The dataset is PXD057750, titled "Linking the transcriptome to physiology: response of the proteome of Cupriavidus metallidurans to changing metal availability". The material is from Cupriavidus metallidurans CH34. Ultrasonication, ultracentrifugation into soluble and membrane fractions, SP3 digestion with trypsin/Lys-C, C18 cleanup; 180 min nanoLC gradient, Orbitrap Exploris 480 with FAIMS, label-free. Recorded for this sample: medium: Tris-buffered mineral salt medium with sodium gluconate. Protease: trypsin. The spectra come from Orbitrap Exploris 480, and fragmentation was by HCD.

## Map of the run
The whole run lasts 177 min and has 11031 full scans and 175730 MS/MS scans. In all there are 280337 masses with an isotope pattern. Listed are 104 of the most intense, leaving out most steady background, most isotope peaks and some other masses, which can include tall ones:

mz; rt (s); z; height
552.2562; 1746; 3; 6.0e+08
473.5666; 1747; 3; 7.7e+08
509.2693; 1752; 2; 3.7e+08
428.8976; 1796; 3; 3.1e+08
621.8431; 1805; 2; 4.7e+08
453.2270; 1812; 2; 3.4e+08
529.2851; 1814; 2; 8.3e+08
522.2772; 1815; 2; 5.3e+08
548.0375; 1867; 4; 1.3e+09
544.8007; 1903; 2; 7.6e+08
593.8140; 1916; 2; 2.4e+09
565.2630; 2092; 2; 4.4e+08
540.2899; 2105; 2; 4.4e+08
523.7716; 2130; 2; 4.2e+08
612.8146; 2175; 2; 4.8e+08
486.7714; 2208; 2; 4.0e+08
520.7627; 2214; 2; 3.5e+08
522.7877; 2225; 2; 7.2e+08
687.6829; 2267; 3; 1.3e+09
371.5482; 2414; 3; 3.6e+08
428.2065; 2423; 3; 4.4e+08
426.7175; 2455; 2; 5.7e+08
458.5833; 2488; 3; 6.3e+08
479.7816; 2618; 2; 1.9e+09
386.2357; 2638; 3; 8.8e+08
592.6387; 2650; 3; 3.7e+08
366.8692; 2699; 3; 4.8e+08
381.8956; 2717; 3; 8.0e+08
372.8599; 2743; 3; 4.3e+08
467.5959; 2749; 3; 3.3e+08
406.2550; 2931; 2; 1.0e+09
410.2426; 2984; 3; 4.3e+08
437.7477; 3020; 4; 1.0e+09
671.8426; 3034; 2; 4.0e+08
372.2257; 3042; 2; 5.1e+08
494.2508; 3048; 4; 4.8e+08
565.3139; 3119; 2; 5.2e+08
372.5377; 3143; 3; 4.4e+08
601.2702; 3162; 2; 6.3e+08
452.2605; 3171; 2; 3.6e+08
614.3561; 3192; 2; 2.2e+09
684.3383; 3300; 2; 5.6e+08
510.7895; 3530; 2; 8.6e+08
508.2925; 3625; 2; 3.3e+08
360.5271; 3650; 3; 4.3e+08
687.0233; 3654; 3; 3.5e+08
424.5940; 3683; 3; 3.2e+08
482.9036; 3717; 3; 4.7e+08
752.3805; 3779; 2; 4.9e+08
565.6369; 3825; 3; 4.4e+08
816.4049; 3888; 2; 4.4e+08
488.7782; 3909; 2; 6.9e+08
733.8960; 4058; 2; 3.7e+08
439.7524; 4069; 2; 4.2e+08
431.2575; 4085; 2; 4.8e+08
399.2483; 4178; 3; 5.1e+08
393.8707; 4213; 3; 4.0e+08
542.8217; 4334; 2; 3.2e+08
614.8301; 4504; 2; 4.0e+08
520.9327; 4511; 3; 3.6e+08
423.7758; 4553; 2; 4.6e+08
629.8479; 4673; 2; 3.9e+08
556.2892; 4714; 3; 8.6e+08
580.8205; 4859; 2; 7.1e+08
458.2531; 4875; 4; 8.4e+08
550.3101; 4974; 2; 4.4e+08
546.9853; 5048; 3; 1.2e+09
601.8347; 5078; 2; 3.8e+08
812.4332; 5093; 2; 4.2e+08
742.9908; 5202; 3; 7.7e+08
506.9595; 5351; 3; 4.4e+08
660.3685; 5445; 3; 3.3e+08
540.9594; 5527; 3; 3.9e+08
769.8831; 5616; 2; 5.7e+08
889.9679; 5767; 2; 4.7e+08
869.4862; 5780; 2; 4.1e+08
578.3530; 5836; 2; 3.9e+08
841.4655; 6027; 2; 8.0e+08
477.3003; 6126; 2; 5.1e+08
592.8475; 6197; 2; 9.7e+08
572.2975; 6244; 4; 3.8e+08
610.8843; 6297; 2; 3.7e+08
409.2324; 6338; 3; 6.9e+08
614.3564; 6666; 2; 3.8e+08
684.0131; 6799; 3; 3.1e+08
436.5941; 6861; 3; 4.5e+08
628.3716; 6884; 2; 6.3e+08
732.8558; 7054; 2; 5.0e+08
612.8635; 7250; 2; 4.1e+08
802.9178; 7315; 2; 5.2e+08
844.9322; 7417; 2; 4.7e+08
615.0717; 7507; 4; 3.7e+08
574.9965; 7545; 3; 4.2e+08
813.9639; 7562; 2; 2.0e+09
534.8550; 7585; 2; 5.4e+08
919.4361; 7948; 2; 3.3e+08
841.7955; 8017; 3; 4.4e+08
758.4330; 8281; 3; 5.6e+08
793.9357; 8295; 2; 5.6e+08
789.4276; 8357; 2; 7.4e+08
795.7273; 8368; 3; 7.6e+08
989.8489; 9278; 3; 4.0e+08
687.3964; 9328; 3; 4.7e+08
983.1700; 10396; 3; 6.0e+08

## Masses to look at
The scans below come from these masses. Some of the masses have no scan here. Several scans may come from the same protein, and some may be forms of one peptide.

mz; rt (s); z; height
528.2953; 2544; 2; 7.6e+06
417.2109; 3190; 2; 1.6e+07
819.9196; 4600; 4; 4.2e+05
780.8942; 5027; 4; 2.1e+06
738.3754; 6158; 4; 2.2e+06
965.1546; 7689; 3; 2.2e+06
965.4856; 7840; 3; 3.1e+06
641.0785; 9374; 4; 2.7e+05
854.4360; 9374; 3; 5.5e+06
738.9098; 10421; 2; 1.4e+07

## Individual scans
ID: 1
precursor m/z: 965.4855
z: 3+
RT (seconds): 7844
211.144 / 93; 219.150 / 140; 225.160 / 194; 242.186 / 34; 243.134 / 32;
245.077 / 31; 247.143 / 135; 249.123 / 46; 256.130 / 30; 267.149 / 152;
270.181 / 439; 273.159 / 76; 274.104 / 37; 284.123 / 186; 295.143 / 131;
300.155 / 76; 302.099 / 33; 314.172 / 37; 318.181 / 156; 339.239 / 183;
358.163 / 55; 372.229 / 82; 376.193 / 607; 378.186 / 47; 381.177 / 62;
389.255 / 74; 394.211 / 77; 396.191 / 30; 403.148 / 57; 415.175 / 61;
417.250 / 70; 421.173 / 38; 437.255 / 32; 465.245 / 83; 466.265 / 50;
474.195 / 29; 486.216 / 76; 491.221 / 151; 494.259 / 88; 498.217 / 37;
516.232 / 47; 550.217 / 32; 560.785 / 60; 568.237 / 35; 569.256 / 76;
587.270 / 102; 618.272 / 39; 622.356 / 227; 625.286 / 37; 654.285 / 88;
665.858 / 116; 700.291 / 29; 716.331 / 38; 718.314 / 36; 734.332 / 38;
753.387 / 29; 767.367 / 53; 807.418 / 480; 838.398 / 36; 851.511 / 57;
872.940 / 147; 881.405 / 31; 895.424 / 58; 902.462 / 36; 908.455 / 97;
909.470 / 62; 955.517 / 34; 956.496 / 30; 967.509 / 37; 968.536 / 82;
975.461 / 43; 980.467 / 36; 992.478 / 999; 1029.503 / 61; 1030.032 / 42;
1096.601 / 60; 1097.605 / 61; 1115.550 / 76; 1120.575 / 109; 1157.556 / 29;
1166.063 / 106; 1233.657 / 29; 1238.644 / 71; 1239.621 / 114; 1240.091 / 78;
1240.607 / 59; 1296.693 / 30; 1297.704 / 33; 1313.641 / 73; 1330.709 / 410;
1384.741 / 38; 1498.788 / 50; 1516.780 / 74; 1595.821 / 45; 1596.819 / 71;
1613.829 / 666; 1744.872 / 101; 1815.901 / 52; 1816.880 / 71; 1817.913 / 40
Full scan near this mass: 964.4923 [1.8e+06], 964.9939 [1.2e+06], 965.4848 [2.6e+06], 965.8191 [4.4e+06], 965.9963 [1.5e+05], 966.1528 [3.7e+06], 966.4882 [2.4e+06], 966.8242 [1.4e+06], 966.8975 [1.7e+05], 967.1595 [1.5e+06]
Sequence: VAVFFTGDELAMPGEPLKPGAIYN[Deamidated]SNR (good, 95%)
Annotation: 376.193 y3+ | 491.221 y4+ | 654.285 y5+ | 767.367 y6+ | 838.398 y7+ | 895.424 y8+ | 992.478 y9+ | 1120.575 y10+ | 560.785 y10++ | 1233.657 y11+ | 1330.709 y12+ | 665.858 y12++ | 1516.780 y14+ | 1613.829 y15+ | 807.418 y15++ | 1744.872 y16+ | 872.940 y16++ | 1815.901 y17+ | 908.455 y17++ | 1115.550 y21++ | 1166.063 y22++ | 270.181 b3+ | 417.250 b4+ | 474.195 y4-NH3+ | 975.461 y9-NH3+ | 1595.821 y15-H2O+ | 1157.556 y22-NH3++ | 242.186 a3+ | 389.255 a4+ | 211.144 internal PL | 219.150 internal VF-CO | 243.134 internal EL | 245.077 internal DE | 247.143 internal VF | 249.123 internal FT | 267.149 internal FF-CO | 274.104 internal TGD | 284.123 internal PGE | 295.143 internal FF | 302.099 internal GDE | 314.172 internal ELA | 318.181 internal AVF | 339.239 internal PLK | 358.163 internal DEL | 381.177 internal PGEP | 394.211 internal VFF | 396.191 internal FFT | 403.148 internal TGDE | 421.173 internal FTGD | 494.259 internal PGEPL | 622.356 internal PGEPLK | 1596.819 y15-H2O+ M+1

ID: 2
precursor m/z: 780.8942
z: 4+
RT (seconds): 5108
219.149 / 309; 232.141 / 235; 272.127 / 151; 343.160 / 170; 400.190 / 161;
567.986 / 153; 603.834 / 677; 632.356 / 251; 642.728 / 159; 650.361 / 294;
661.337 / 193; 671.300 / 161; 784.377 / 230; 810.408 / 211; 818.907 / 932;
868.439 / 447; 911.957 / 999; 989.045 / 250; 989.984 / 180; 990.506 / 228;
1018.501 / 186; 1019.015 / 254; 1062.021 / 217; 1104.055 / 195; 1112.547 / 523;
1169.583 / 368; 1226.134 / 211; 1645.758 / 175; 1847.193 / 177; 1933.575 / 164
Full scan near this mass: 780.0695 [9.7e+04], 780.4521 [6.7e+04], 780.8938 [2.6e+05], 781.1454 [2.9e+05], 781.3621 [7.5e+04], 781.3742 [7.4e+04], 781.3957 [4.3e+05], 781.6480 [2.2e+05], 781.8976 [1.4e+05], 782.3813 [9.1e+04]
Sequence: AAEGNDLIITSGGVSVGEEDHIRPAVTAEGR (good, 90%)
Annotation: 232.141 y2+ | 603.834 y11++ | 818.907 y15++ | 868.439 y16++ | 911.957 y17++ | 989.984 y19++ | 1018.501 y20++ | 1062.021 y21++ | 1112.547 y22++ | 272.127 b3+ | 671.300 b7+ | 784.377 b8+ | 810.408 y15-NH3++ | 1104.055 y22-NH3++ | 343.160 internal NDL

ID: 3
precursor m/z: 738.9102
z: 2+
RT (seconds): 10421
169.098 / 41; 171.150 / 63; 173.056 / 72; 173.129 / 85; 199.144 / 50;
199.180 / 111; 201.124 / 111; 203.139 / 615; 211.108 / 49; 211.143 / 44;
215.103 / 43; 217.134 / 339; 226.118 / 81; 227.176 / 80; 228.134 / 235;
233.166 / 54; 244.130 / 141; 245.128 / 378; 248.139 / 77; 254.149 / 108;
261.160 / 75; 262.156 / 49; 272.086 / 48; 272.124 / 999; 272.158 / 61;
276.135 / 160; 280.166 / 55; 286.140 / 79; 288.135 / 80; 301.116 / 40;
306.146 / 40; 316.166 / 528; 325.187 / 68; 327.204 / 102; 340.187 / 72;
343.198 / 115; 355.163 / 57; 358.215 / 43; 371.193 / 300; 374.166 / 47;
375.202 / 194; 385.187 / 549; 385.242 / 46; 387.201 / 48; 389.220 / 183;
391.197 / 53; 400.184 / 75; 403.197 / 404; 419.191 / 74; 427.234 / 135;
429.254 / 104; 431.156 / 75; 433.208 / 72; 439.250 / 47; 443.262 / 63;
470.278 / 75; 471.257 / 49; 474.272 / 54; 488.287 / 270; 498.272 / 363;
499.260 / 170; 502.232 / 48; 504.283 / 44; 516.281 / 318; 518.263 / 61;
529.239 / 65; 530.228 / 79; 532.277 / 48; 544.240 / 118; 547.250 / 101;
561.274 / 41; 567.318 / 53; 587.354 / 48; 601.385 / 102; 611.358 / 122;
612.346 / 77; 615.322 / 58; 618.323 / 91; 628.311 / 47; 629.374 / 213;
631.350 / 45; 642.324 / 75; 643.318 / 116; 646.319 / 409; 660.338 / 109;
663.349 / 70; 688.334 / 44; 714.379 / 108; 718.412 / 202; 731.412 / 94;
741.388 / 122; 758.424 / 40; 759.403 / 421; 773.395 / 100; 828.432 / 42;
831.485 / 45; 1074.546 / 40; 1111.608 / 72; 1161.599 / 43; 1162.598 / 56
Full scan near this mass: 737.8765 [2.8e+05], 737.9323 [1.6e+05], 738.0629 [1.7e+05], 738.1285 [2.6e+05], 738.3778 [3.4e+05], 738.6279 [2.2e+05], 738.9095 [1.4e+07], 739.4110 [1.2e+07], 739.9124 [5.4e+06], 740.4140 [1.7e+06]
Sequence: GDVVQFIPFASLLA (firm, 99%)
Annotation: 203.139 y2+ | 718.412 y7+ | 173.056 b2+ | 272.124 b3+ | 371.193 b4+ | 646.319 b6+ | 759.403 b7+ | 1161.599 b11+ | 385.242 y4-H2O+ | 628.311 b6-H2O+ | 741.388 b7-H2O+ | 244.130 a3+ | 343.198 a4+ | 618.323 a6+ | 731.412 a7+ | 254.149 internal ASL-H2O | 272.158 internal ASL | 288.135 internal FAS-H2O | 306.146 internal FAS | 316.166 internal PFA | 327.204 internal VVQ | 358.215 internal FIP | 375.202 internal VQF | 389.220 internal QFI | 403.197 internal PFAS | 474.272 internal VVQF | 488.287 internal VQFI | 516.281 internal PFASL | 1162.598 b11+ M+1

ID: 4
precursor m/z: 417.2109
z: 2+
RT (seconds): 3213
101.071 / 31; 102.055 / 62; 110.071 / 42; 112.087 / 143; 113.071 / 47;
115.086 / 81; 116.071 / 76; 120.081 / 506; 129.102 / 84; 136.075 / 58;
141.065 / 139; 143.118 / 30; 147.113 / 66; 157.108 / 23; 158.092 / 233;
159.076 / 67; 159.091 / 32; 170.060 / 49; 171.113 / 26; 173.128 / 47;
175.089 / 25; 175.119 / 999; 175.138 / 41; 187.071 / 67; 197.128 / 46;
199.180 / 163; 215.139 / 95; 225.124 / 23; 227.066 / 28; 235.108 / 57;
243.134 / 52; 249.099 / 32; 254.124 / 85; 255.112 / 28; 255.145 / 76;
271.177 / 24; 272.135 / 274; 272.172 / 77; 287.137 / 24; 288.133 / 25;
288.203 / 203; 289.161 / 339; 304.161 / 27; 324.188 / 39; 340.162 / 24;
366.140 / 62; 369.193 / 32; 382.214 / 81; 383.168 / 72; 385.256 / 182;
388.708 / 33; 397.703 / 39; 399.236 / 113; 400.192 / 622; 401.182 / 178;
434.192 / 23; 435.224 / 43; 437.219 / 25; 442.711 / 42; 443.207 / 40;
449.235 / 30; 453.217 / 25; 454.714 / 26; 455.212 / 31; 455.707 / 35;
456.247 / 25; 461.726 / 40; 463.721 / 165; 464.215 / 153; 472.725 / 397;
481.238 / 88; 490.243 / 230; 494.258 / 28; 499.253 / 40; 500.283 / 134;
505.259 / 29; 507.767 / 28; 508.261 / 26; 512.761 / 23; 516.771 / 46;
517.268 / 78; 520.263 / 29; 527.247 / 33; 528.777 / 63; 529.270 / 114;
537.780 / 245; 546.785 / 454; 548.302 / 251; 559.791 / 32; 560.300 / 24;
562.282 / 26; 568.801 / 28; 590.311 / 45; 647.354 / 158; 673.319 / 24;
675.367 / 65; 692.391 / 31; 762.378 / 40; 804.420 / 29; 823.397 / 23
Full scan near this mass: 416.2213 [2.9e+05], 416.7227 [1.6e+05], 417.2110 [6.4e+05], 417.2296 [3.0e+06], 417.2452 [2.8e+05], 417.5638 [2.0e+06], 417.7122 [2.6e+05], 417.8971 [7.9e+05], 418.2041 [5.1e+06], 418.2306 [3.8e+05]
Sequence: ADFDLPR (firm, 99%)
Annotation: 175.119 y1+ | 272.172 y2+ | 385.256 y3+ | 500.283 y4+ | 647.354 y5+ | 762.378 y6+ | 187.071 b2+ | 157.108 y1-H2O+ | 158.092 y1-NH3+ | 255.145 y2-NH3+ | 159.076 a2+ | 112.087 Imm-R-NH3 | 120.081 Imm-F

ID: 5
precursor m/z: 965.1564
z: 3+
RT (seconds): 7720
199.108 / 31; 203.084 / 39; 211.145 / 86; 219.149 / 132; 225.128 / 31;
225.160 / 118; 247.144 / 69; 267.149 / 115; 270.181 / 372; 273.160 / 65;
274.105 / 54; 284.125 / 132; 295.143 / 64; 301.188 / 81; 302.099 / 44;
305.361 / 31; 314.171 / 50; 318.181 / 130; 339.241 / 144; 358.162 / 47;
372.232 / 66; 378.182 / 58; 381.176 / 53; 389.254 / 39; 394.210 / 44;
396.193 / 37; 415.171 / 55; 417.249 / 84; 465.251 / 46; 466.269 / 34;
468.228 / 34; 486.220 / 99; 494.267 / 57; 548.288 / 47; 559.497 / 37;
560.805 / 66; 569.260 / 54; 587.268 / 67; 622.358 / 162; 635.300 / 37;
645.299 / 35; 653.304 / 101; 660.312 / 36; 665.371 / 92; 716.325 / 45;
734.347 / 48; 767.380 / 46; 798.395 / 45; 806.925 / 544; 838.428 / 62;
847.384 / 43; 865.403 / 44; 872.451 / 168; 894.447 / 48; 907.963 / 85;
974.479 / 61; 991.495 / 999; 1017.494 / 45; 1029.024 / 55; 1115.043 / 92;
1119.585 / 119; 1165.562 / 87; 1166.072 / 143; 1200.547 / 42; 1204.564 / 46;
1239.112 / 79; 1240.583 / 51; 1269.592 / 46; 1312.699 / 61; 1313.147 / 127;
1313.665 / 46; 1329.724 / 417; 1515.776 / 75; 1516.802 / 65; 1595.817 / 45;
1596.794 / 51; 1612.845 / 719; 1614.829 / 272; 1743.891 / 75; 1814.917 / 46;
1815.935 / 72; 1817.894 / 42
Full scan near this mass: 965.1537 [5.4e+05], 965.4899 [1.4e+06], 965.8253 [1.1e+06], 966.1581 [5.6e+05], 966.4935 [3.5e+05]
Compared with scan 1, the neutral mass is about 0.99 Da lighter. Shared peaks include scan 1's b3+ and b4+. Shifted by that mass: scan 1's y5+ to 653.304, y8+ to 894.447, y9+ to 991.495, y10+ to 1119.585, y12+ to 1329.724.
Sequence: VAVFFTGDELAMPGEPLKPGAIYNSNR (firm, 99%)
Annotation: 653.304 y5+ | 894.447 y8+ | 991.495 y9+ | 1119.585 y10+ | 1329.724 y12+ | 1515.776 y14+ | 1612.845 y15+ | 806.925 y15++ | 1743.891 y16+ | 872.451 y16++ | 1814.917 y17+ | 907.963 y17++ | 1115.043 y21++ | 1165.562 y22++ | 1239.112 y23++ | 270.181 b3+ | 417.249 b4+ | 665.371 b6+ | 1029.024 b20++ | 635.300 y5-H2O+ | 974.479 y9-NH3+ | 1312.699 y12-NH3+ | 1595.817 y15-NH3+ | 389.254 a4+ | 203.084 internal AM | 211.145 internal PL | 219.149 internal VF-CO | 247.144 internal VF | 267.149 internal FF-CO | 274.105 internal TGD | 284.125 internal PGE | 295.143 internal FF | 302.099 internal GDE | 314.171 internal ELA | 318.181 internal AVF | 339.241 internal PLK | 358.162 internal DEL | 378.182 internal FFT-H2O | 381.176 internal PGEP | 394.210 internal VFF | 396.193 internal FFT | 465.251 internal AVFF | 622.358 internal PGEPLK | 1166.072 y22++ M+1 | 1815.935 y17+ M+1

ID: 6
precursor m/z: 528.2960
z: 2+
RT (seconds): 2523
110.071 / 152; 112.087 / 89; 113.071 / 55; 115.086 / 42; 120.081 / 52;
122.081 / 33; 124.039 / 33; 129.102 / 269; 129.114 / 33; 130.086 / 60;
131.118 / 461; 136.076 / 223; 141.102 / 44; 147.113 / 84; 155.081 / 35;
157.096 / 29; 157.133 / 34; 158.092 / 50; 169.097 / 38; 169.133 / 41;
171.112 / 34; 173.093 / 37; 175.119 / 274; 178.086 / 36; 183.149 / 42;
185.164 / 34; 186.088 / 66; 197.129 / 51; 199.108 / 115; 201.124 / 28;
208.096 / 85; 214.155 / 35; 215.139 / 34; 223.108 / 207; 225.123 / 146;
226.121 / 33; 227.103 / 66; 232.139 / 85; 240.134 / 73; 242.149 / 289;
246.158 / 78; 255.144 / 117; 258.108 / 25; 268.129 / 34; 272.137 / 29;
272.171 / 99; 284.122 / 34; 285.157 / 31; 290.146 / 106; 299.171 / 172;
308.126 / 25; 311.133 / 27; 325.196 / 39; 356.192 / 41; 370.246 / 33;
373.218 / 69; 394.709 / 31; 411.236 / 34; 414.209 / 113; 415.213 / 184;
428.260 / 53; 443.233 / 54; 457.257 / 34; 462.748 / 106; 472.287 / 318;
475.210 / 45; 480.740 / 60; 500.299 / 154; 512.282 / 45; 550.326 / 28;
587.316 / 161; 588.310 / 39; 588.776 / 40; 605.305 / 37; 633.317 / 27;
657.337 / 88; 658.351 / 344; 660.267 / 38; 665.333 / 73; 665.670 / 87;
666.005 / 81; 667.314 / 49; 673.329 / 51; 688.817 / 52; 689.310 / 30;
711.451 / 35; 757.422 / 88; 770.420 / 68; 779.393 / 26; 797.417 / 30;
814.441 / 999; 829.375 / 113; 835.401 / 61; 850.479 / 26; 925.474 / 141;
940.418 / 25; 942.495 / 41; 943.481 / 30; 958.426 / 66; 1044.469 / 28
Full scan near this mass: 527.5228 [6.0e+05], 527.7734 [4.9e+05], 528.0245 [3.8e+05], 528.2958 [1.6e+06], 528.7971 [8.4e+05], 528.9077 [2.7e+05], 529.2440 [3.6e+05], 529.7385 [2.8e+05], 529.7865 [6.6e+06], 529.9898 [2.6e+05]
Sequence: LQGVADVTPR (firm, 99%)
Annotation: 175.119 y1+ | 272.171 y2+ | 373.218 y3+ | 472.287 y4+ | 587.316 y5+ | 658.351 y6+ | 757.422 y7+ | 814.441 y8+ | 942.495 y9+ | 242.149 b2+ | 299.171 b3+ | 158.092 y1-NH3+ | 255.144 y2-NH3+ | 356.192 y3-NH3+ | 285.157 y5-H2O++ | 797.417 y8-NH3+ | 925.474 y9-NH3+ | 462.748 y9-H2O++ | 225.123 b2-NH3+ | 214.155 a2+ | 129.102 internal GV-CO | 157.096 internal GV | 171.112 internal VA | 186.088 internal QG | 199.108 internal TP | 201.124 internal VT | 112.087 Imm-R-NH3 | 129.114 Imm-R

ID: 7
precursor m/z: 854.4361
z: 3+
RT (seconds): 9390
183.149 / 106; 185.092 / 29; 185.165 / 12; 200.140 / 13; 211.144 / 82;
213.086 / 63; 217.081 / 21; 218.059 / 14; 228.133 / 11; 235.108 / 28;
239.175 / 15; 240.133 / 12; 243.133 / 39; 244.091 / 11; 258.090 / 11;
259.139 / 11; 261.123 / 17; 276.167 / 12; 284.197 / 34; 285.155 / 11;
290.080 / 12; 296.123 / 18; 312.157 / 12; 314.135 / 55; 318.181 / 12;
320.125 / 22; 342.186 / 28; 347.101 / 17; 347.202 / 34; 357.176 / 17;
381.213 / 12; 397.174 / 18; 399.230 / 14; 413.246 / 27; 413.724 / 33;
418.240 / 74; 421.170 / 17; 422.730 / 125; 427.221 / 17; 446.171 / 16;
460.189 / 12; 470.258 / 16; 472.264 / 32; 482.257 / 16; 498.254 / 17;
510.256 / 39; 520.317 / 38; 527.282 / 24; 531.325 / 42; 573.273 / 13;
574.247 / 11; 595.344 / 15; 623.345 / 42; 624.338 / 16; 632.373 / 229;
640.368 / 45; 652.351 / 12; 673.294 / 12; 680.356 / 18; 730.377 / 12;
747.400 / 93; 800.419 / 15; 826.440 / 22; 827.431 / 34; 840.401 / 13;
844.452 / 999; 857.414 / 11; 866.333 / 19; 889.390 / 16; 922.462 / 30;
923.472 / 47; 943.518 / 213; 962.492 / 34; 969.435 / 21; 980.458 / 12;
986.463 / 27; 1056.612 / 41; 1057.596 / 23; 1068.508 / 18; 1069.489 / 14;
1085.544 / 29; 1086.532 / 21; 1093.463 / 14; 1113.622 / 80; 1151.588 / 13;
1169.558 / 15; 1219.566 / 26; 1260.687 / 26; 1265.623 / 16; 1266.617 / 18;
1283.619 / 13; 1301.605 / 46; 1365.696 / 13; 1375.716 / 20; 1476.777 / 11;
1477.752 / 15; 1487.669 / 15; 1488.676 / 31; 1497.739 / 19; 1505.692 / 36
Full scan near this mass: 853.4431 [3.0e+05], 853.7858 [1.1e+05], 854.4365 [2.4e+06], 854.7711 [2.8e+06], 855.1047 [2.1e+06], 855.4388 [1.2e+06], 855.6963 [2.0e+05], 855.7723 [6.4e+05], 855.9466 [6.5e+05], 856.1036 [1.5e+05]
Sequence: GLLENLGC[Carbamidomethyl]EVTDFGIVPDTLAATR (firm, 99%)
Annotation: 276.167 y2+ | 347.202 y3+ | 418.240 y4+ | 531.325 y5+ | 632.373 y6+ | 747.400 y7+ | 844.452 y8+ | 422.730 y8++ | 943.518 y9+ | 472.264 y9++ | 1056.612 y10+ | 1113.622 y11+ | 1260.687 y12+ | 1375.716 y13+ | 1476.777 y14+ | 284.197 b3+ | 527.282 b5+ | 640.368 b6+ | 857.414 b8+ | 986.463 b9+ | 1085.544 b10+ | 1301.605 b12+ | 1505.692 b14+ | 259.139 y2-NH3+ | 730.377 y7-NH3+ | 826.440 y8-H2O+ | 827.431 y8-NH3+ | 413.724 y8-H2O++ | 510.256 b5-NH3+ | 623.345 b6-NH3+ | 680.356 b7-NH3+ | 840.401 b8-NH3+ | 969.435 b9-NH3+ | 1068.508 b10-NH3+ | 1169.558 b11-NH3+ | 1487.669 b14-H2O+ | 1488.676 b14-NH3+ | 185.092 internal PD-CO | 200.140 internal NL-CO | 213.086 internal PD | 217.081 internal TD | 218.059 internal GC[Carbamidomethyl] | 228.133 internal NL | 243.133 internal LE | 244.091 internal EN | 285.155 internal NLG | 290.080 internal C[Carbamidomethyl]E | 296.123 internal PDT-H2O | 312.157 internal VPD | 314.135 internal PDT | 318.181 internal FGI | 320.125 internal DFG | 347.101 internal GC[Carbamidomethyl]E | 357.176 internal LEN | 421.170 internal TDFG | 427.221 internal PDTL | 446.171 internal GC[Carbamidomethyl]EV | 460.189 internal LGC[Carbamidomethyl]E | 470.258 internal LLEN | 498.254 internal PDTLA

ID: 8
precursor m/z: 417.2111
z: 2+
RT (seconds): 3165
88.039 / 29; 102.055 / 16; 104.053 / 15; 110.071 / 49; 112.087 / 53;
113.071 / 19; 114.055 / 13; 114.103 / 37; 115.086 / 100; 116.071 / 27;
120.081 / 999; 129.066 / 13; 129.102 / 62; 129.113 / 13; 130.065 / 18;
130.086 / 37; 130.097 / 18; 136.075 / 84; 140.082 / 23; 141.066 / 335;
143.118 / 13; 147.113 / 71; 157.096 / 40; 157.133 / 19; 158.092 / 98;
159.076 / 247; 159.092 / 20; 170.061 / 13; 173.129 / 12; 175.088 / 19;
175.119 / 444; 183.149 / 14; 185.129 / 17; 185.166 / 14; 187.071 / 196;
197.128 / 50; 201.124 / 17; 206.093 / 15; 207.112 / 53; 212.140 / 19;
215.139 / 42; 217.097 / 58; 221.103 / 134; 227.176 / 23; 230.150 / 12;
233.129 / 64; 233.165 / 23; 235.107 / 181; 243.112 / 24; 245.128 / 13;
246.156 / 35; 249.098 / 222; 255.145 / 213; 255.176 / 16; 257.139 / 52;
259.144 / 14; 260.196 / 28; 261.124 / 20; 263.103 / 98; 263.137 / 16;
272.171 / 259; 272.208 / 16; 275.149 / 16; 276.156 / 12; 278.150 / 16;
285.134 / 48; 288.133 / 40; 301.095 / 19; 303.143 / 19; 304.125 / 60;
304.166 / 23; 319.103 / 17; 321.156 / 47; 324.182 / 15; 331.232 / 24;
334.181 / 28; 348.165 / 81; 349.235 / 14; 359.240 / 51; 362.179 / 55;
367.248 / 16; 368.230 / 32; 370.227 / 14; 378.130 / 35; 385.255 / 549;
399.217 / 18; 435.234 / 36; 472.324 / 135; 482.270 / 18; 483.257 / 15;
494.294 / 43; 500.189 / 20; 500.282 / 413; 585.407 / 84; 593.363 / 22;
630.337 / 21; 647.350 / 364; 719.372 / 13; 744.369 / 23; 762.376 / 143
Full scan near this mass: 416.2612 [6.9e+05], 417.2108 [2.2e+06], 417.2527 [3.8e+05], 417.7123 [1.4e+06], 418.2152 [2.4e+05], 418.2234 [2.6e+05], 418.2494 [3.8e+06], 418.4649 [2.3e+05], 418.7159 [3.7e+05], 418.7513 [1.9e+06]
Same precursor as scan 4. Shared peaks include that scan's b2+, y1+, y2+, y3+, y4+, y5+ and y6+.
Sequence: ADFDLPR (firm, 99%)
Annotation: 175.119 y1+ | 272.171 y2+ | 385.255 y3+ | 500.282 y4+ | 647.350 y5+ | 324.182 y5++ | 762.376 y6+ | 187.071 b2+ | 158.092 y1-NH3+ | 255.145 y2-NH3+ | 367.248 y3-H2O+ | 368.230 y3-NH3+ | 482.270 y4-H2O+ | 483.257 y4-NH3+ | 744.369 y6-H2O+ | 159.076 a2+ | 235.107 internal DF-CO | 263.103 internal DF | 378.130 internal DFD | 88.039 Imm-D | 112.087 Imm-R-NH3 | 120.081 Imm-F | 129.113 Imm-R

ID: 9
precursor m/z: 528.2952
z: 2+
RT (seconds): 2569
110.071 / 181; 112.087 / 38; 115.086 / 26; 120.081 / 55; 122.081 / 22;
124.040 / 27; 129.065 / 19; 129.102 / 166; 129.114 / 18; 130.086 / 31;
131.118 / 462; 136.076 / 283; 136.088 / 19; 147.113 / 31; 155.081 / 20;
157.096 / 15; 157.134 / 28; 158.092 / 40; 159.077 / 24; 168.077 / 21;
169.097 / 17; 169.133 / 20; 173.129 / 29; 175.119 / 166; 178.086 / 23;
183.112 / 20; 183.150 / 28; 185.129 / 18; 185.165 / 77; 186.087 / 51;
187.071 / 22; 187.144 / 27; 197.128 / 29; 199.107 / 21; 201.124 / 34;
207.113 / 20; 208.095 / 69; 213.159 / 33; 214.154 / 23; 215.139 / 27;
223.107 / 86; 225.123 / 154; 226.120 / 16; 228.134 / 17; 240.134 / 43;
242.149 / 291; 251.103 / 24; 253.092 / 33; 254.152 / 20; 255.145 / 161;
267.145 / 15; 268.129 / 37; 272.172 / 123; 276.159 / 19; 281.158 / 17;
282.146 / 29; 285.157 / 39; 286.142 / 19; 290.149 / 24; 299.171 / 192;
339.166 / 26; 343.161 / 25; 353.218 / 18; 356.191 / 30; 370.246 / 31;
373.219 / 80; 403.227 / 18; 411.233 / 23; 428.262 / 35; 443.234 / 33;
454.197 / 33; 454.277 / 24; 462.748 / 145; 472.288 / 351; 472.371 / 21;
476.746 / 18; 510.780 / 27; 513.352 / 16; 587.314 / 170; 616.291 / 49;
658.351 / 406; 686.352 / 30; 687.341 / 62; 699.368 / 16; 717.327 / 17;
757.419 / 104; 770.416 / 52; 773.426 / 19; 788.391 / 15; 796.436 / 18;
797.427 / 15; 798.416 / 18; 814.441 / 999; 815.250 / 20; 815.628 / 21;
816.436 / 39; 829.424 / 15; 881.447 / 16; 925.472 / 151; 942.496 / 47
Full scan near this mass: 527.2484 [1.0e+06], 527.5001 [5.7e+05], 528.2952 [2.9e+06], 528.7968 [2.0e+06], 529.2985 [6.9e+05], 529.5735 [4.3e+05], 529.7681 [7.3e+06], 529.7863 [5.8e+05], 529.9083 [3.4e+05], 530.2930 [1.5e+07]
Same precursor as scan 6. Recurring here: scan 6's y2+, y3+, y4+, y5+, y6+, y7+, y8+ and y9+.
Sequence: LQGVADVTPR (firm, 99%)
Annotation: 175.119 y1+ | 272.172 y2+ | 373.219 y3+ | 472.288 y4+ | 587.314 y5+ | 658.351 y6+ | 757.419 y7+ | 814.441 y8+ | 942.496 y9+ | 242.149 b2+ | 299.171 b3+ | 158.092 y1-NH3+ | 255.145 y2-NH3+ | 356.191 y3-NH3+ | 454.277 y4-H2O+ | 285.157 y5-H2O++ | 796.436 y8-H2O+ | 925.472 y9-NH3+ | 462.748 y9-H2O++ | 225.123 b2-NH3+ | 281.158 b3-H2O+ | 282.146 b3-NH3+ | 214.154 a2+ | 129.102 internal GV-CO | 157.096 internal GV | 159.077 internal AD-CO | 173.129 internal VT-CO | 183.112 internal VT-H2O | 186.087 internal QG | 187.071 internal AD | 199.107 internal TP | 201.124 internal VT | 228.134 internal GVA | 343.161 internal GVAD | 112.087 Imm-R-NH3 | 129.114 Imm-R

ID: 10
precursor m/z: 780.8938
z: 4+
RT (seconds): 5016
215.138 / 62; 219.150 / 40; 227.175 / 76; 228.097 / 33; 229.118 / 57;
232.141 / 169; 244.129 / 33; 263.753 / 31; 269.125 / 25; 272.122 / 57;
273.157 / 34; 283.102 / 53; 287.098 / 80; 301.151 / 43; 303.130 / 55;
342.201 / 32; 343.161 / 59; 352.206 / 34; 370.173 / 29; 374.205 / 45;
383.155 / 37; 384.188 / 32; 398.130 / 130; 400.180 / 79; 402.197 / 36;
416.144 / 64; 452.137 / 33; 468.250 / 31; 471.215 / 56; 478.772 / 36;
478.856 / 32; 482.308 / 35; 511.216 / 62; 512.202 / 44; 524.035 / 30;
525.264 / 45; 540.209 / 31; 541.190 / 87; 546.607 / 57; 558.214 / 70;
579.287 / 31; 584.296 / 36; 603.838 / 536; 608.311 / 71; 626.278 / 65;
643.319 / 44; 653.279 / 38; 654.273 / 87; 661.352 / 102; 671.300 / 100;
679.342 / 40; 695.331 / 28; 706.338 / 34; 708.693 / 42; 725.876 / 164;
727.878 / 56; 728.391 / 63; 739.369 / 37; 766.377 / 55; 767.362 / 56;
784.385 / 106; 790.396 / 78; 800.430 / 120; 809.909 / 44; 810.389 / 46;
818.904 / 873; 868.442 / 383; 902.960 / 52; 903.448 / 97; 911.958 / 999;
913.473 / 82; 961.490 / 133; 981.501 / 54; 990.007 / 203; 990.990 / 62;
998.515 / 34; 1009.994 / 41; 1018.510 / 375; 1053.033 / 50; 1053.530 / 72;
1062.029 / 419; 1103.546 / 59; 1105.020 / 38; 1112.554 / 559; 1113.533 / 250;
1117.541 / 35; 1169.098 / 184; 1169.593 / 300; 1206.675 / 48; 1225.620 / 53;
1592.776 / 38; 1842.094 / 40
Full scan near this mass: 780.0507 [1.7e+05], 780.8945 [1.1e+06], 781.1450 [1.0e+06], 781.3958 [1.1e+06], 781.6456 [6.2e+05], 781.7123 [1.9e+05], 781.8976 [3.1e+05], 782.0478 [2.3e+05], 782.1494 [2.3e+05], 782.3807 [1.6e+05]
The same precursor as scan 2, but 2 min earlier. The peaks in common include that scan's y2+, y11++, y15++, y16++, y17++, y20++, y21++ and y22++.
Sequence: AAEGNDLIITSGGVSVGEEDHIRPAVTAEGR (firm, 99%)
Annotation: 232.141 y2+ | 800.430 y8+ | 478.772 y9++ | 1206.675 y11+ | 603.838 y11++ | 661.352 y12++ | 725.876 y13++ | 790.396 y14++ | 818.904 y15++ | 868.442 y16++ | 579.287 y16+++ | 911.958 y17++ | 608.311 y17+++ | 961.490 y18++ | 990.007 y19++ | 1018.510 y20++ | 679.342 y20+++ | 1062.029 y21++ | 1112.554 y22++ | 1169.098 y23++ | 1225.620 y24++ | 272.122 b3+ | 558.214 b6+ | 671.300 b7+ | 784.385 b8+ | 998.515 b10+ | 809.909 y15-H2O++ | 810.389 y15-NH3++ | 902.960 y17-H2O++ | 903.448 y17-NH3++ | 1009.994 y20-NH3++ | 1053.033 y21-H2O++ | 1053.530 y21-NH3++ | 1103.546 y22-H2O++ | 540.209 b6-H2O+ | 541.190 b6-NH3+ | 653.279 b7-H2O+ | 654.273 b7-NH3+ | 766.377 b8-H2O+ | 767.362 b8-NH3+ | 981.501 b10-NH3+ | 244.129 a3+ | 215.138 internal IT | 227.175 internal LI | 229.118 internal DL | 287.098 internal GND | 301.151 internal SGGV | 303.130 internal TSGG | 342.201 internal DLI | 343.161 internal NDL | 400.180 internal GNDL | 416.144 internal EGND | 1169.593 y23++ M+1

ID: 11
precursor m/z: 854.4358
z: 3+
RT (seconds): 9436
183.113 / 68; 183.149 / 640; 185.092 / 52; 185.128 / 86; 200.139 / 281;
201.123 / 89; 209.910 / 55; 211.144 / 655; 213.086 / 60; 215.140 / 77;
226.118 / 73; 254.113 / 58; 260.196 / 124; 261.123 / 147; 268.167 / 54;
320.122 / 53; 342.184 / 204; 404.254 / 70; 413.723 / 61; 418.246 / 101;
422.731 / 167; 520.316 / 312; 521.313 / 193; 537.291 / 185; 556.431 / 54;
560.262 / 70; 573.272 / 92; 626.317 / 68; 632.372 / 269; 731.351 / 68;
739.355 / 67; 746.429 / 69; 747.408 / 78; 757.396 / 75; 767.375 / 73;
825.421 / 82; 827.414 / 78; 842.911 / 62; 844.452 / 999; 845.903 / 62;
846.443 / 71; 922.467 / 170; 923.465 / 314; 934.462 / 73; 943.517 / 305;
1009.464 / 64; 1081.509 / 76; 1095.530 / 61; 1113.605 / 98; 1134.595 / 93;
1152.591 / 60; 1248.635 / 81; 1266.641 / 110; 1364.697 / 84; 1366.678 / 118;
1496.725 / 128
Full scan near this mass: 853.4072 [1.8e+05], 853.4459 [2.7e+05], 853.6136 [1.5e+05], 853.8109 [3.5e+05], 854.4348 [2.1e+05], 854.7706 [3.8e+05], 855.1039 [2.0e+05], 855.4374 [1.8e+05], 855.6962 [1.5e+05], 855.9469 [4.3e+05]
Same precursor as scan 7. Shared peaks include scan 7's y4+, y6+, y7+, y8+, y8++, y9+ and y11+.
Sequence: GLLENLGC[Carbamidomethyl]EVTDFGIVPDTLAATR (good, 90%)
Annotation: 418.246 y4+ | 632.372 y6+ | 747.408 y7+ | 844.452 y8+ | 422.731 y8++ | 943.517 y9+ | 1113.605 y11+ | 827.414 y8-NH3+ | 413.723 y8-H2O++ | 320.122 internal DFG

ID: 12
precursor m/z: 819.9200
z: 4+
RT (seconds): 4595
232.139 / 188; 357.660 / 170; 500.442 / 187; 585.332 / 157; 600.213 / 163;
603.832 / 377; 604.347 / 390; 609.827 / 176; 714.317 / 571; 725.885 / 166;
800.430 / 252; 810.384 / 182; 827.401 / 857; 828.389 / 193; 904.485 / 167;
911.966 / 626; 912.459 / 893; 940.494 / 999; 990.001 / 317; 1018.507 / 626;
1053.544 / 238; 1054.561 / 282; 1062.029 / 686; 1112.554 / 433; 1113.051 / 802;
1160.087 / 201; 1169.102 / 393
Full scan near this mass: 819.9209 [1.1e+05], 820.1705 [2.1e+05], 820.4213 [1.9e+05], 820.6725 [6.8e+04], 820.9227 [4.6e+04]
Compared with scan 2, the neutral mass is about 156.10 Da heavier. Recurring here: scan 2's y2+, y11++, y17++, y19++, y20++, y21++ and y22++. Shifted by that mass: that scan's b7+ to 827.401 (b8+ here), b8+ to 940.494 (b9+ here).
Sequence: RAAEGNDLIITSGGVSVGEEDHIRPAVTAEGR (good, 90%)
Annotation: 232.139 y2+ | 800.430 y8+ | 603.832 y11++ | 725.885 y13++ | 911.966 y17++ | 990.001 y19++ | 1018.507 y20++ | 1062.029 y21++ | 1112.554 y22++ | 1169.102 y23++ | 714.317 b7+ | 357.660 b7++ | 827.401 b8+ | 940.494 b9+ | 1160.087 y23-H2O++ | 810.384 b8-NH3+ | 1113.051 y22++ M+1

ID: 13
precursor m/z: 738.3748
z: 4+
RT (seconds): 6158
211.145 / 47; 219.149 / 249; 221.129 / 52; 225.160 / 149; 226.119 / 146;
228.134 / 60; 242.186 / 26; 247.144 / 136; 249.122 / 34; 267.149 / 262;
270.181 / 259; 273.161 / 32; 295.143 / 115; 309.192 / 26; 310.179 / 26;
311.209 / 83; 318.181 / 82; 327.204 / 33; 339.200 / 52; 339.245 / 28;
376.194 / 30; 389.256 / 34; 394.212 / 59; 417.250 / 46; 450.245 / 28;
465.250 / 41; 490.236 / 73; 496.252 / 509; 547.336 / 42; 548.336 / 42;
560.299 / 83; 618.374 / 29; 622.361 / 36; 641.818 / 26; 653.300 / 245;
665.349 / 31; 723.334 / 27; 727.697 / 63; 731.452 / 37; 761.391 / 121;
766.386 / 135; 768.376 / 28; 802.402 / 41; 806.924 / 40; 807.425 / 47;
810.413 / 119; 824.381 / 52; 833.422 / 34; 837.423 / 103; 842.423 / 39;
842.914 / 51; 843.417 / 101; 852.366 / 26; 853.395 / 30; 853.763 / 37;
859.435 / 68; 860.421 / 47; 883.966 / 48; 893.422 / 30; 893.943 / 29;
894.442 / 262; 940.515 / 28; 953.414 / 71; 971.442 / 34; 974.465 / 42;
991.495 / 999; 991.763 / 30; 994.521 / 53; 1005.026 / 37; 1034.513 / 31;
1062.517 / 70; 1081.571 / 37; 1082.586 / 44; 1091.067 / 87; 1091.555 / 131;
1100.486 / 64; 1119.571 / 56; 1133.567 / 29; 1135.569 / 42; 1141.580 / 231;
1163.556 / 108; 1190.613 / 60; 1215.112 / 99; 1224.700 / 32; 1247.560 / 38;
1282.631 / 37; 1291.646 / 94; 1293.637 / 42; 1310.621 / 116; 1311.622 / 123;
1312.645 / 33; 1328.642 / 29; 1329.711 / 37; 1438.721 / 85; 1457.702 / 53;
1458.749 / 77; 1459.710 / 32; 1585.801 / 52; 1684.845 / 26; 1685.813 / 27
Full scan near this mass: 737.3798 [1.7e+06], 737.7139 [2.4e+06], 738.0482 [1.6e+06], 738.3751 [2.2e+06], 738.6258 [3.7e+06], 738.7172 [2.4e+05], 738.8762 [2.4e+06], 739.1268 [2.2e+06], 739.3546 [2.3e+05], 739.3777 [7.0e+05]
Relative to scan 5, the neutral mass is about 57.02 Da heavier. The peaks in common include that scan's y5+, y9+ and y15++. Shifted by that mass: scan 5's b3+ to 327.204.
Sequence: [Carbamidomethyl]-VAVFFTGDELAMPGEPLKPGAIYNSNR (tentative, 50%); alternatively VAVFFTGDELAM[Carbamidomethyl]PGEPLKPGAIYNSNR (speculative, 10%); alternatively something else (tentative, 40%)
The doubt is over which residue is modified.
Annotation under the best match: 376.194 y3+ | 490.236 y4+ | 653.300 y5+ | 766.386 y6+ | 837.423 y7+ | 991.495 y9+ | 496.252 y9++ | 560.299 y10++ | 806.924 y15++ | 1312.645 y24++ | 228.134 b2+ | 327.204 b3+ | 894.442 b8+ | 974.465 y9-NH3+ | 309.192 b3-H2O+ | 761.391 b7-H2O+ | 226.119 internal PGA | 318.181 internal AVF | 339.200 internal PGAI | 394.212 internal VFF | 465.250 internal AVFF | 807.425 y15++ M+1

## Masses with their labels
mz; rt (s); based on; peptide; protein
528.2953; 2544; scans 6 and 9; LQGVADVTPR; moeA
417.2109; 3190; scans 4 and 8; ADFDLPR; moeA
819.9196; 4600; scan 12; RAAEGNDLIITSGGVSVGEEDHIRPAVTAEGR; moeA
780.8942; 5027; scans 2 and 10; AAEGNDLIITSGGVSVGEEDHIRPAVTAEGR; moeA
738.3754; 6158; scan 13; [Carbamidomethyl]-VAVFFTGDELAMPGEPLKPGAIYNSNR (uncertain); moeA, if the peptide is right
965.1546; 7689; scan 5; VAVFFTGDELAMPGEPLKPGAIYNSNR; moeA
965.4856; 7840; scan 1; VAVFFTGDELAMPGEPLKPGAIYN[Deamidated]SNR; moeA
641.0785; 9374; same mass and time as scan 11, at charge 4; GLLENLGC[Carbamidomethyl]EVTDFGIVPDTLAATR; moeA
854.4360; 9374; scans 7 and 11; GLLENLGC[Carbamidomethyl]EVTDFGIVPDTLAATR; moeA
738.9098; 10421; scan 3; GDVVQFIPFASLLA; moeA

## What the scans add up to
- Scans 1, 2, 3, 4, 5, 6, 7, 8, 9, 10, 11 and 12: 7 peptides of Molybdopterin molybdenumtransferase (moeA, Q1LLY3). These scans cover residues 183-209, 214-237, 242-273, 327-336, 342-348 and 398-411 of its 411 residues. Scan 13 may belong here too.